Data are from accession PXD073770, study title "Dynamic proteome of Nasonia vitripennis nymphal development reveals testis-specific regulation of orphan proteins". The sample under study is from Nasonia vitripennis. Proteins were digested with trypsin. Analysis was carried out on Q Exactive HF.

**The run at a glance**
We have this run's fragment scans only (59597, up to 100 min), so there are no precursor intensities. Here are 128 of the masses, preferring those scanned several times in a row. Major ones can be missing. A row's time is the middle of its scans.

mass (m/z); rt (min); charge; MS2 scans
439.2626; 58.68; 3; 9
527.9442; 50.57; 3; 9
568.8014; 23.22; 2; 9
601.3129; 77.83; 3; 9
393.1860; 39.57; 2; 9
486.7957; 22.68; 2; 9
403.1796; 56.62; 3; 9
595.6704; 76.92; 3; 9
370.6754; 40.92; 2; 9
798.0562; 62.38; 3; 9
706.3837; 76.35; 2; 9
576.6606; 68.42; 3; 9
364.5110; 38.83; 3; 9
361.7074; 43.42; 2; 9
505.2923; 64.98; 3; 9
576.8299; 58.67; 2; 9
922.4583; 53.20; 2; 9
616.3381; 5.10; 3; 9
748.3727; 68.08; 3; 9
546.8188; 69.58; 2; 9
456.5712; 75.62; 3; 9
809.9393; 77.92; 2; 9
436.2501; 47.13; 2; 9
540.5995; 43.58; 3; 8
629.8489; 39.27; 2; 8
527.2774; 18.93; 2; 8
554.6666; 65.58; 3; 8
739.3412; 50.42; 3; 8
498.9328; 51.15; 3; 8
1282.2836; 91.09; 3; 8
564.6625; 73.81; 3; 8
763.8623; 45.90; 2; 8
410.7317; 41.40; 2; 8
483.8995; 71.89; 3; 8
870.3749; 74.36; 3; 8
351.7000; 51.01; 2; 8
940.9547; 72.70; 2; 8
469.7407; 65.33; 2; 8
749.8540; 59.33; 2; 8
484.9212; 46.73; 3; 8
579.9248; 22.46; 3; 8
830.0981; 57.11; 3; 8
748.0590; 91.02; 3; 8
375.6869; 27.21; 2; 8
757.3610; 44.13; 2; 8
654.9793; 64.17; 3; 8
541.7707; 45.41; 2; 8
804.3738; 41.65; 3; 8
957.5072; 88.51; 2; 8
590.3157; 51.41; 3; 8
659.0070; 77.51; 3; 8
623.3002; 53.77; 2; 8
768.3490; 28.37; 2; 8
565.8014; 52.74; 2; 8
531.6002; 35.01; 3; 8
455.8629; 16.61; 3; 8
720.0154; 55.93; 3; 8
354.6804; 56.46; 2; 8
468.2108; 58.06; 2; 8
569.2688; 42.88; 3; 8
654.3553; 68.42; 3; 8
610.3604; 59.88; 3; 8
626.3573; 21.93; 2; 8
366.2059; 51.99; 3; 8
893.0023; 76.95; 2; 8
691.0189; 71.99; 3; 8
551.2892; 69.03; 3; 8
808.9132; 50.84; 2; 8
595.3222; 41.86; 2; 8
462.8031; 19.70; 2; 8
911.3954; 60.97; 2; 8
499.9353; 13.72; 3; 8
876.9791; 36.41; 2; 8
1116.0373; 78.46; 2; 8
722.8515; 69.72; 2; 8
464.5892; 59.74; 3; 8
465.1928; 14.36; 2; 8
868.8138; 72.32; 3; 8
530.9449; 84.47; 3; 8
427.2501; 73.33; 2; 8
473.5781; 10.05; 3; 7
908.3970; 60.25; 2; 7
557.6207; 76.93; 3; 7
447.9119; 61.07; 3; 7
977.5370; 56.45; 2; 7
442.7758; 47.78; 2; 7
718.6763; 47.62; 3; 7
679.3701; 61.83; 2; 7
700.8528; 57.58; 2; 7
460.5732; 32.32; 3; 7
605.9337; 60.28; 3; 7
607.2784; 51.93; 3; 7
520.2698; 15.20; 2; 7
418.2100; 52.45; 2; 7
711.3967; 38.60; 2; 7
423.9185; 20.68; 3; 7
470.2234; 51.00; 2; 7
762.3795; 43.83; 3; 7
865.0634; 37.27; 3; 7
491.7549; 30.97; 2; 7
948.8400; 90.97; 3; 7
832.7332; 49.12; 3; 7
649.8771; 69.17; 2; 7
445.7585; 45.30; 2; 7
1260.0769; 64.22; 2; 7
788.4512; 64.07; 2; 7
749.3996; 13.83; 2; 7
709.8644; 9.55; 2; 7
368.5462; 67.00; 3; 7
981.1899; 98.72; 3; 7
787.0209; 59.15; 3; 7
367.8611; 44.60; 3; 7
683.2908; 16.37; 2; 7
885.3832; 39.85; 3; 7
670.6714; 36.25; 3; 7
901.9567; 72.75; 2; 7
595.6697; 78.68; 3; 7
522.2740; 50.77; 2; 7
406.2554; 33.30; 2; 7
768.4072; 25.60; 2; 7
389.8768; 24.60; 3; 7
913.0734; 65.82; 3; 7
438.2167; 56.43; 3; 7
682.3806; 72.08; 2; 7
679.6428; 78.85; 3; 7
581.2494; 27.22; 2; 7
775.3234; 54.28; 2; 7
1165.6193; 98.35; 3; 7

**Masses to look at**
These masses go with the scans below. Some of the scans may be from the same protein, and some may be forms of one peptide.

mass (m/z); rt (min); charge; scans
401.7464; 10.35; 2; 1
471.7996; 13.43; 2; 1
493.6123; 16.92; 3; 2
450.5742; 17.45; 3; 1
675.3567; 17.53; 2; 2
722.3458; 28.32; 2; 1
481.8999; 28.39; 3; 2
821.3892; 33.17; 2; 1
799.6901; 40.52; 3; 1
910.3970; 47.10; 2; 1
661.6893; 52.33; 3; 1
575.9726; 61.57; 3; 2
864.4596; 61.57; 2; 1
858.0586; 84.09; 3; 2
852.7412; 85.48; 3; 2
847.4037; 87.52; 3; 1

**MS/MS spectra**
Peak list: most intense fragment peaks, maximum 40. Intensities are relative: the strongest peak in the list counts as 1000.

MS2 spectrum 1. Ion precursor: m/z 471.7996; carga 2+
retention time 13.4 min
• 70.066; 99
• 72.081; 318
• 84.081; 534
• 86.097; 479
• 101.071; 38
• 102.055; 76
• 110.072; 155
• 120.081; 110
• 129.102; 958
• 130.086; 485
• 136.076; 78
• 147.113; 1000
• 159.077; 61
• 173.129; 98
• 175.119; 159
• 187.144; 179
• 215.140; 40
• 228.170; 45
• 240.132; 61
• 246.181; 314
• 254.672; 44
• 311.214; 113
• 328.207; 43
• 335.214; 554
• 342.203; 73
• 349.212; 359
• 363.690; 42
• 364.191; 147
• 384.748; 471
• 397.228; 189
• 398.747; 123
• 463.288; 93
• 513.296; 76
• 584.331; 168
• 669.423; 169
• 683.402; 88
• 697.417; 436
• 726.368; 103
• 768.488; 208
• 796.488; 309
Sequence: RKPMALVK
Reliability: probable
Ion assignments:
70.066  immonium P
72.081  immonium V
84.081  immonium K-NH3
86.097  immonium L/I
129.102  y1-H2O
130.086  y1-NH3
147.113  y1
228.170  y2-H2O
246.181  y2
349.212  b6++
398.747  b7++
463.288  precursor-NH3++
513.296  b4
584.331  b5
669.423  a6
697.417  b6
768.488  a7
796.488  b7

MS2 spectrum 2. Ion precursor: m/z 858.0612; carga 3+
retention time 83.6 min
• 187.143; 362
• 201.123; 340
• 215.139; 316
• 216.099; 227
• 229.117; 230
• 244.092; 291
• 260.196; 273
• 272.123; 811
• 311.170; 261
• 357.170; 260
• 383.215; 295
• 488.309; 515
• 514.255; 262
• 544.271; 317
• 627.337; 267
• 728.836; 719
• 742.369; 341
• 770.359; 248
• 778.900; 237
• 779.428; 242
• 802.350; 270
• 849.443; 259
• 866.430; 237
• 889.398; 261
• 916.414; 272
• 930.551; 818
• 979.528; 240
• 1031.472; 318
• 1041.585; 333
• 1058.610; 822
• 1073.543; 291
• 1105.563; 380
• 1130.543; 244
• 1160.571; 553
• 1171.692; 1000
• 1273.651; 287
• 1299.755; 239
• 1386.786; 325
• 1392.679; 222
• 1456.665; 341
Sequence: GVDLDQLLDM(ox)PNDQLM(ox)DLMHAR
Reliability: probable
Ion assignments:
272.123  b3
383.215  y3
514.255  y4
627.337  y5
728.836  y12++
742.369  y6
770.359  y13-CH4SO++
802.350  y13++
889.398  y7
916.414  y15++
1130.543  y9
1456.665  y12

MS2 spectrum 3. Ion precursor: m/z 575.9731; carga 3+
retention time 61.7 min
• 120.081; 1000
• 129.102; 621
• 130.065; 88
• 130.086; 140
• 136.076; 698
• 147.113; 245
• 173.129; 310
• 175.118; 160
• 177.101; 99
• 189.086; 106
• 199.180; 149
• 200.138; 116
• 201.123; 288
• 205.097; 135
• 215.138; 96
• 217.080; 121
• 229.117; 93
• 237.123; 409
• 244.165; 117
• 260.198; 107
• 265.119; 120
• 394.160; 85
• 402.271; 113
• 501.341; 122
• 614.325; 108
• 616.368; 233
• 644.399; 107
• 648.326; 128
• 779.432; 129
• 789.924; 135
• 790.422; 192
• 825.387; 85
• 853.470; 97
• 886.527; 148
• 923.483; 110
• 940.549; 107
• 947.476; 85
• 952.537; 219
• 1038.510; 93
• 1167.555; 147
Sequence: FGIIKEDGSYDVAAIK
Reliability: confident
Ion assignments:
120.081  immonium F
129.102  y1-H2O
130.086  y1-NH3
136.076  immonium Y
147.113  y1
177.101  a2
205.097  b2
260.198  y2
402.271  y4
501.341  y5
616.368  y6
648.326  y12++
779.432  y7
789.924  y15++
790.422  y15++ iso1
923.483  y9
947.476  b9
1038.510  y10
1167.555  y11

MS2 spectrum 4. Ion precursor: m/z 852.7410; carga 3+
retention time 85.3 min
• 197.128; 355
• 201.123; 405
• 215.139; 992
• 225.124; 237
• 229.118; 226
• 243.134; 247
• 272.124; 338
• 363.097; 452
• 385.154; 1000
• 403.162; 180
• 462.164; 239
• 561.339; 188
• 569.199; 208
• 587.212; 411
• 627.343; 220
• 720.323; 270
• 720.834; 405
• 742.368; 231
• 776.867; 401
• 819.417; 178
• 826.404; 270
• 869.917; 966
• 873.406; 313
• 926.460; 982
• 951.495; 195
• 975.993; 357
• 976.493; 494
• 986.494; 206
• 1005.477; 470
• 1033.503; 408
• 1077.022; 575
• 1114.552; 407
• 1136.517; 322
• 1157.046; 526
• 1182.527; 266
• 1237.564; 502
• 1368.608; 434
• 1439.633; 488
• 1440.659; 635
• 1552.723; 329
Relative to scan 2, the neutral mass is about 15.96 Da lighter. Recurring here: that scan's b3, y5 and y6.
Sequence: GVDLDQLLDM(ox)PNDQLMDLMHAR
Reliability: probable
Ion assignments:
272.124  b3
627.343  y5
720.834  y12++
742.368  y6
873.406  y7
986.494  y8
1114.552  y9
1182.527  b21-H2O++
1440.659  y12
Probable second peptide in the scan: ELC(cam)SDVISVLAMTMGENREC(cam)LK [z=3] - b2 243.134, b3 403.162, y6 819.417, y8 1005.477, y9 1136.517, y10 1237.564, y11 1368.608, y13 1552.723

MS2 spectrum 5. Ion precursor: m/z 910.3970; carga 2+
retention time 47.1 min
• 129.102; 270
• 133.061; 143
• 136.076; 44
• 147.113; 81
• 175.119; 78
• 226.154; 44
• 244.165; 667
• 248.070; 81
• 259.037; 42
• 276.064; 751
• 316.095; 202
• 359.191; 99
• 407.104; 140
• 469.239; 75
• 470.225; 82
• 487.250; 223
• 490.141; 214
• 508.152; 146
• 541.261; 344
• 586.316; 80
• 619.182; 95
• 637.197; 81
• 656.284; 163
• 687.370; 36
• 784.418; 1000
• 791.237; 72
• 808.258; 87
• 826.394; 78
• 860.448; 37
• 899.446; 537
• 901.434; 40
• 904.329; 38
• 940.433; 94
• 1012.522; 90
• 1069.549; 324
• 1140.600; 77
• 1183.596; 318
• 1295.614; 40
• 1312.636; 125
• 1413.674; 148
Sequence: DC(cam)MTENGIDPTVQDPK
Reliability: confident
Ion assignments:
129.102  y1-H2O
147.113  y1
226.154  y2-H2O
244.165  y2
248.070  a2
276.064  b2
359.191  y3
407.104  b3
469.239  y4-H2O
470.225  y4-NH3
487.250  y4
490.141  b4-H2O
508.152  b4
541.261  int. PTVQD
586.316  y5
619.182  b5-H2O
637.197  b5
687.370  y6
784.418  y7
791.237  b7-NH3
808.258  b7
899.446  y8
1012.522  y9
1069.549  y10
1183.596  y11
1295.614  y12-NH3
1312.636  y12
1413.674  y13

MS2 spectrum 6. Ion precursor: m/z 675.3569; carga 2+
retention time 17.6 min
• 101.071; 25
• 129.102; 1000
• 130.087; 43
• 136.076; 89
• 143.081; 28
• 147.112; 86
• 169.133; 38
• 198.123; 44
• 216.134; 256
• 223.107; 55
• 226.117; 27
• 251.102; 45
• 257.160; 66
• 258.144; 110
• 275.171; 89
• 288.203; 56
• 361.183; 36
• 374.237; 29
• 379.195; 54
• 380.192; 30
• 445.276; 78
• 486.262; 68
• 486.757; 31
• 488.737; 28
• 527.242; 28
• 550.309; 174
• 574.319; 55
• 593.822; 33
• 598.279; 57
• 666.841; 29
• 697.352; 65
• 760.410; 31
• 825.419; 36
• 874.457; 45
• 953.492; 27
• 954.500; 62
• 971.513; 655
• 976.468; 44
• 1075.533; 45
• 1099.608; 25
Sequence: YSKPNSVEAVQK
Reliability: confident
Ion assignments:
101.071  immonium Q
129.102  y1-H2O
130.087  y1-NH3
136.076  immonium Y
147.112  y1
198.123  int. SK-H2O
216.134  int. SK
223.107  a2
251.102  b2
257.160  y2-H2O
258.144  y2-NH3
275.171  y2
361.183  b3-H2O
374.237  y3
379.195  b3
380.192  b7-NH3++
445.276  y4
486.262  y9++
488.737  b9++
527.242  int. PNSVE
550.309  y10++
574.319  y5
593.822  y11++
598.279  int. PNSVEA
666.841  precursor-NH3++
760.410  y7
874.457  y8
953.492  y9-H2O
954.500  y9-NH3
971.513  y9
976.468  b9
1075.533  b10
1099.608  y10

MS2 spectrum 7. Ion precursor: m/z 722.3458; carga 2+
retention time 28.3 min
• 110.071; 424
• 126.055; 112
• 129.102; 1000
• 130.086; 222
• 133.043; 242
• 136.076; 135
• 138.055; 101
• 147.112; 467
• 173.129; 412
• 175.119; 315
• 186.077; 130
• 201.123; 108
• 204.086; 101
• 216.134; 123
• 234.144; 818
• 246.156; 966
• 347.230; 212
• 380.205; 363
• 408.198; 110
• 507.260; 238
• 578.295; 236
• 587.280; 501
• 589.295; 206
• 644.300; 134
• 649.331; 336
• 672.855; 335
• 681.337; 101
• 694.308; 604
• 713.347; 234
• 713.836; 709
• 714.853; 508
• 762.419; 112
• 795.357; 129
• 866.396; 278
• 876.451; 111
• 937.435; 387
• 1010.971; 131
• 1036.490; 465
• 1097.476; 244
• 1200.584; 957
Sequence: VGNHC(cam)NLAAC(cam)LSK
Reliability: confident
Ion assignments:
110.071  immonium H
129.102  a2
130.086  y1-NH3
133.043  immonium C(cam)
147.112  y1
173.129  int. LS-CO
201.123  int. LS
216.134  y2-H2O
234.144  y2
347.230  y3
380.205  a4
408.198  b4
507.260  y4
578.295  y5
587.280  y10++
644.300  y11++
649.331  y6
713.347  precursor-H2O++
713.836  precursor-NH3++
762.419  y7
795.357  b7
866.396  b8
876.451  y8
937.435  b9
1036.490  y9
1097.476  b10

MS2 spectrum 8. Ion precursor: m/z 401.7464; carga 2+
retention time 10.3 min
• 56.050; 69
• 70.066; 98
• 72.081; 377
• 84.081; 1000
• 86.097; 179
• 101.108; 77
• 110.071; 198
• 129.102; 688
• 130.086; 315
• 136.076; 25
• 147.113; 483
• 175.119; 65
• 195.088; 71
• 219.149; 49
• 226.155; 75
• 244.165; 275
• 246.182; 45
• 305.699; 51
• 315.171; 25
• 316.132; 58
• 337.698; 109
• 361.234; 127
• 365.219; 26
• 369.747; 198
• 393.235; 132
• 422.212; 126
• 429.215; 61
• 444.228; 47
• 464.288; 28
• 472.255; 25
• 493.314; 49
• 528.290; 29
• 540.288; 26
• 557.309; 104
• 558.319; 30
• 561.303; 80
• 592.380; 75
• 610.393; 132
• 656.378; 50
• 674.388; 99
Relative to scan 1, this peptide measures about 140.11 Da lighter. Shared peaks include that scan's y1 and y2. Shifted by that mass: scan 1's b5 to 444.228 (b4 here), b6 to 557.309 (b5 here), b7 to 656.378 (b6 here).
Sequence: KPM(ox)ALVK
Reliability: confident
Ion assignments:
70.066  immonium P
72.081  immonium V
84.081  immonium K-NH3
86.097  immonium L/I
101.108  a1
129.102  y1-H2O
130.086  y1-NH3
147.113  y1
226.155  b2
246.182  y2
305.699  y6-CH4SO++
316.132  int. PM(ox)A
337.698  y6++
369.747  precursor-CH4SO++
393.235  precursor-NH3++
429.215  int. PM(ox)AL
444.228  b4
493.314  b5-CH4SO
540.288  b5-NH3
557.309  b5
592.380  b6-CH4SO
610.393  y6-CH4SO
656.378  b6
674.388  y6

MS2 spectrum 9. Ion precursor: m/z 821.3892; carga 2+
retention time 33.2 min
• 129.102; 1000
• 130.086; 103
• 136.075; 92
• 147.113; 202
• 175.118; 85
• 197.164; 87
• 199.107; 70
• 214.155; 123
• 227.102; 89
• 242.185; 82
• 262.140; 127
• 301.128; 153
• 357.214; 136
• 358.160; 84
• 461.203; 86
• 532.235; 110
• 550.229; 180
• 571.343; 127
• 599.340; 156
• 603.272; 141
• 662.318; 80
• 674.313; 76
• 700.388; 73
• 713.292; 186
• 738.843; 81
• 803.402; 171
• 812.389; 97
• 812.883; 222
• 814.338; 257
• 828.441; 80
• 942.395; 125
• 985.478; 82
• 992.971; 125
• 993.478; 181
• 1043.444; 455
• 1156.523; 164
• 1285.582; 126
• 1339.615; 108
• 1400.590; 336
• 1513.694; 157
Sequence: KLDEITQTYC(cam)QDK
Reliability: probable
Ion assignments:
129.102  y1-H2O
130.086  y1-NH3
136.075  immonium Y
147.113  y1
242.185  b2
262.140  y2
357.214  b3
358.160  int. LDE
550.229  y4
571.343  a5
599.340  b5
700.388  b6
713.292  y5
812.389  precursor-H2O++
812.883  precursor-NH3++
814.338  y6
828.441  b7
942.395  y7
1043.444  y8
1156.523  y9
1285.582  y10
1400.590  y11
1513.694  y12

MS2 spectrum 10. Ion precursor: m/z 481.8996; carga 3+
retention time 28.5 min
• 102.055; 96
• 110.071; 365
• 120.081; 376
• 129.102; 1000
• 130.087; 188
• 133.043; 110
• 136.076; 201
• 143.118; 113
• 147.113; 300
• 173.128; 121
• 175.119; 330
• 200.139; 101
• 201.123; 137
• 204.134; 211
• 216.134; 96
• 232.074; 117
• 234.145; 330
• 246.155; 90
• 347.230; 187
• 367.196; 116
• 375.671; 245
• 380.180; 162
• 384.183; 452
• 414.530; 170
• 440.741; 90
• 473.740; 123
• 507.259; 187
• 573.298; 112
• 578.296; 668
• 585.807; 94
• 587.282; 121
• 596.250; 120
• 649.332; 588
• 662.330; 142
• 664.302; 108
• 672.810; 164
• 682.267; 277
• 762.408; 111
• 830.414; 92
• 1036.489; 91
Same neutral mass as scan 7, in a different charge state and at about the same time. The peaks in common include that scan's y1, y2, y3, y4, y5, y6, y9 and y10++.
Sequence: VGNHC(cam)NLAAC(cam)LSK
Reliability: confident
Ion assignments:
110.071  immonium H
129.102  a2
130.087  y1-NH3
133.043  immonium C(cam)
147.113  y1
173.128  int. LS-CO
201.123  int. LS
216.134  y2-H2O
232.074  int. AC(cam)
234.145  y2
347.230  y3
507.259  y4
578.296  y5
587.282  y10++
649.332  y6
664.302  y12-NH3++
672.810  y12++
682.267  b6
1036.489  y9

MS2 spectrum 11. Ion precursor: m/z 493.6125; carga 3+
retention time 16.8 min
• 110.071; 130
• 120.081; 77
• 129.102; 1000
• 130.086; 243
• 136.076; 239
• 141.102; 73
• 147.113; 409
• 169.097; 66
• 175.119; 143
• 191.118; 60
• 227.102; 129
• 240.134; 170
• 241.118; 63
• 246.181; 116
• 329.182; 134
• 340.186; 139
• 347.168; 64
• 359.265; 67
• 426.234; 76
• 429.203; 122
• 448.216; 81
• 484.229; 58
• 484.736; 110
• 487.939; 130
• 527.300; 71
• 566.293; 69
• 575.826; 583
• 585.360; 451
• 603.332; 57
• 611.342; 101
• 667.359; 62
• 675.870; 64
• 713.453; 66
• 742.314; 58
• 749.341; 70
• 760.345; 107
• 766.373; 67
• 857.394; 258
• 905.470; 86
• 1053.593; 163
Sequence: KEAPPNEKPEIVK
Reliability: confident
Ion assignments:
129.102  y1-H2O
130.086  y1-NH3
141.102  int. AP-CO
147.113  y1
169.097  int. AP
227.102  int. PE
240.134  b2-H2O
241.118  b2-NH3
246.181  y2
329.182  b3
340.186  int. PEI
359.265  y3
426.234  b4
487.939  precursor-NH3+++
527.300  y9++
566.293  int. PPNEK
575.826  y10++
585.360  y5
611.342  y11++
667.359  y12-NH3++
675.870  y12++
713.453  y6
749.341  b7-NH3
766.373  b7
1053.593  y9

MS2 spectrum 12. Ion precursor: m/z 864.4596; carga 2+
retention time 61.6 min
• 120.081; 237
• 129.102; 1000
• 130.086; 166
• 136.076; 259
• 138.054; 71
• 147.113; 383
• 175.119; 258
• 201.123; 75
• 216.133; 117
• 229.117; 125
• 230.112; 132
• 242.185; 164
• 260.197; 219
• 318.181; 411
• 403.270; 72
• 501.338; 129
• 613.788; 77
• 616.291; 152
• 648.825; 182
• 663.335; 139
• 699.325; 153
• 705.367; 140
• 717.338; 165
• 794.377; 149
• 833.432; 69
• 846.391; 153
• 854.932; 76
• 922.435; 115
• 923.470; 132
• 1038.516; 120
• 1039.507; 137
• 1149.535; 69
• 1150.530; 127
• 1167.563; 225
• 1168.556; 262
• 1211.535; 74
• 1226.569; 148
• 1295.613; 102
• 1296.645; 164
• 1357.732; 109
Sequence: FGIIKEDGSYDVAAIK as its M+2 isotope
Reliability: probable
Ion assignments:
120.081  immonium F
129.102  y1-H2O
130.086  y1-NH3
136.076  immonium Y
147.113  y1
242.185  y2-H2O
260.197  y2
318.181  b3
501.338  y5
854.932  precursor-NH3++
923.470  y9
1038.516  y10
1149.535  y11-H2O
1150.530  y11-NH3
1167.563  y11

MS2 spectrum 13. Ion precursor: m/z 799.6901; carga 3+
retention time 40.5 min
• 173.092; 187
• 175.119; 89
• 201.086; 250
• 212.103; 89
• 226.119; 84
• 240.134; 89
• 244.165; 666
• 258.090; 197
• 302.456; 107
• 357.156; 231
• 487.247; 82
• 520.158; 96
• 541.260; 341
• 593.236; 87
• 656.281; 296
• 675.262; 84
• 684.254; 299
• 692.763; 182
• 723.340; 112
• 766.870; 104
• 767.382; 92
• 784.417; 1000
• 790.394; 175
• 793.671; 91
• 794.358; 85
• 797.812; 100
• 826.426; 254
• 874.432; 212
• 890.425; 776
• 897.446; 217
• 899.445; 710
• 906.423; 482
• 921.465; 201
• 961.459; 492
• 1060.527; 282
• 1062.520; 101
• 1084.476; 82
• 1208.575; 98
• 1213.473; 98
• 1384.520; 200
Sequence: QYERDC(cam)MTENGIDPTVQDPK as its M+1 isotope
Reliability: probable
Ion assignments:
244.165  y2
487.247  y4
541.260  int. PTVQD
684.254  b11-NH3++
692.763  b11++
784.417  y7
793.671  precursor-NH3+++
797.812  b13-H2O++
899.445  y8
1384.520  b11

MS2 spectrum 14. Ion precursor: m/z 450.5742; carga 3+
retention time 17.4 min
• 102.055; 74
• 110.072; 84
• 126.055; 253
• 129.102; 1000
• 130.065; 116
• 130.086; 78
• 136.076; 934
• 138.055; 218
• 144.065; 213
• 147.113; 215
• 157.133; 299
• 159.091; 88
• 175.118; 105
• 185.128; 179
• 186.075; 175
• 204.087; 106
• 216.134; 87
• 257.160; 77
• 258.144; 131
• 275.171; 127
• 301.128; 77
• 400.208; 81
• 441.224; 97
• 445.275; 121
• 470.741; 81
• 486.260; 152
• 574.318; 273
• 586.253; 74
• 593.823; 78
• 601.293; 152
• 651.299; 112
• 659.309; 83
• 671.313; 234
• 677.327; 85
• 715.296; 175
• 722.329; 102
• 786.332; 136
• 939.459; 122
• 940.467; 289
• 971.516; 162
The same neutral mass as scan 6, in a different charge state and at about the same time. The peaks in common include that scan's y1, y2, y4, y5, y9, y9++ and y11++.
Sequence: YSKPNSVEAVQK
Reliability: confident
Ion assignments:
102.055  immonium E
129.102  y1-H2O
130.086  y1-NH3
136.076  immonium Y
147.113  y1
257.160  y2-H2O
258.144  y2-NH3
275.171  y2
445.275  y4
486.260  y9++
574.318  y5
593.823  y11++
659.309  b6-H2O
677.327  b6
971.516  y9

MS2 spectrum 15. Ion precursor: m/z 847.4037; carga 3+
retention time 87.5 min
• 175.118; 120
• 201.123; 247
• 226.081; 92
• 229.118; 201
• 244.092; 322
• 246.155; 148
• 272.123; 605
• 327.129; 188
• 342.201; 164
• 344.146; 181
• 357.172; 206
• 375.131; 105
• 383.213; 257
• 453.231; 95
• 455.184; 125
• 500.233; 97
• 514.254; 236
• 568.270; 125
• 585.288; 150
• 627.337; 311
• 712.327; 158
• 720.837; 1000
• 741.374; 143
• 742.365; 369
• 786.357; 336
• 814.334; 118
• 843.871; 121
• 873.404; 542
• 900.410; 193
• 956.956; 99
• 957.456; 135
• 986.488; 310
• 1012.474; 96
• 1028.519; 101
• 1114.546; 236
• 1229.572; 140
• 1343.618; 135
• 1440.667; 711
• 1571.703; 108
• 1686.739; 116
Against scan 4, the neutral mass is about 16.01 Da lighter. The peaks in common include that scan's b3, y5, y6, y7, y8, y9, y12 and y12++.
Sequence: GVDLDQLLDMPNDQLMDLMHAR
Reliability: confident
Ion assignments:
175.118  y1
201.123  int. DL-CO
229.118  int. DL
244.092  int. DQ
246.155  y2
272.123  b3
327.129  int. PND
342.201  int. LLD
344.146  int. DLD
383.213  y3
455.184  int. PNDQ
500.233  b5
514.254  y4
568.270  int. PNDQL
627.337  y5
712.327  y12-NH3++
720.837  y12++
741.374  b7
742.365  y6
786.357  y13++
843.871  y14++
873.404  y7
900.410  y15++
956.956  y16++
957.456  y16++ iso1
986.488  y8
1012.474  y17-NH3++
1114.546  y9
1229.572  y10
1343.618  y11
1440.667  y12
1571.703  y13
1686.739  y14

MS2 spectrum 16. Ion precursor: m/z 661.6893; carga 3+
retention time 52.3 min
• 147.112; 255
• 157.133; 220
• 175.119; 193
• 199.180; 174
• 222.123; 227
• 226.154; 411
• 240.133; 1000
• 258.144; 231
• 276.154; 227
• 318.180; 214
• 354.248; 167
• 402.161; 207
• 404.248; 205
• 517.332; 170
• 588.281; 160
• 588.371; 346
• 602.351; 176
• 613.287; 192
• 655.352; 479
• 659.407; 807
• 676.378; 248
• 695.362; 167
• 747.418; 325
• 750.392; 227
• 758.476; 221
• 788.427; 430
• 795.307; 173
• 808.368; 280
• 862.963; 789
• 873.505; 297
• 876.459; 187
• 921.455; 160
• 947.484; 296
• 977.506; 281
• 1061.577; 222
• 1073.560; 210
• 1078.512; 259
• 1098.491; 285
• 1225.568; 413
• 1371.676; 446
Against scan 3, the neutral mass is about 257.15 Da heavier. The peaks in common include that scan's b9 and y1. Moved by the same mass: scan 3's y4 to 659.407 (y6 here), y5 to 758.476 (y7 here), y6 to 873.505 (y8 here).
Sequence: FGIIKEDGSYDVAAIKEK
Reliability: confident
Ion assignments:
147.112  y1
258.144  y2-H2O
276.154  y2
318.180  b3
404.248  y3
517.332  y4
588.371  y5
613.287  b11++
659.407  y6
758.476  y7
873.505  y8
947.484  b9
1225.568  b11
Probable second peptide in the scan: AIC(cam)TEAGLM(ox)ALR [z=2] - y1 175.119, y6 676.378, y7 747.418, y8 876.459, y9 977.506

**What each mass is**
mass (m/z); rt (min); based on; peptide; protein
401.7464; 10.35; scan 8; KPM(ox)ALVK; 40S ribosomal protein S15 (A0A7M7LL64)
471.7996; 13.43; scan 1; RKPMALVK; 40S ribosomal protein S15 (A0A7M7LL64)
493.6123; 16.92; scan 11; KEAPPNEKPEIVK; 40S ribosomal protein S15 (A0A7M7LL64)
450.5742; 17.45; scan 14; YSKPNSVEAVQK; OBP28
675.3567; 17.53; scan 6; YSKPNSVEAVQK; OBP28
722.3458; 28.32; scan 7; VGNHC(cam)NLAAC(cam)LSK; OBP28
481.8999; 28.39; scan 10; VGNHC(cam)NLAAC(cam)LSK; OBP28
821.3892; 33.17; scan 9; KLDEITQTYC(cam)QDK; OBP28
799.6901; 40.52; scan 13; QYERDC(cam)MTENGIDPTVQDPK as its M+1 isotope; OBP28
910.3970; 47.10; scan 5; DC(cam)MTENGIDPTVQDPK; OBP28
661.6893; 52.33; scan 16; FGIIKEDGSYDVAAIKEK; OBP28
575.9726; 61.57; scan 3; FGIIKEDGSYDVAAIK; OBP28
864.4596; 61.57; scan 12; FGIIKEDGSYDVAAIK as its M+2 isotope; OBP28
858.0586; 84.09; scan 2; GVDLDQLLDM(ox)PNDQLM(ox)DLMHAR; 40S ribosomal protein S15 (A0A7M7LL64)
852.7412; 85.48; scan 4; GVDLDQLLDM(ox)PNDQLMDLMHAR; 40S ribosomal protein S15 (A0A7M7LL64)
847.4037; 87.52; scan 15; GVDLDQLLDMPNDQLMDLMHAR; 40S ribosomal protein S15 (A0A7M7LL64)

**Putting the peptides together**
- Scans 1, 2, 4, 8, 11 and 15: 4 peptides of 40S ribosomal protein S15 (100113507, A0A7M7LL64). These scans cover residues 21-42, 53-60 and 67-79 of its 147 residues.
- Scans 3, 5, 6, 7, 9, 10, 12, 13, 14 and 16: 7 peptides of Putative odorant binding protein 28 (OBP28, G8B1N3). These scans cover residues 24-43 and 61-116 of its 124 residues.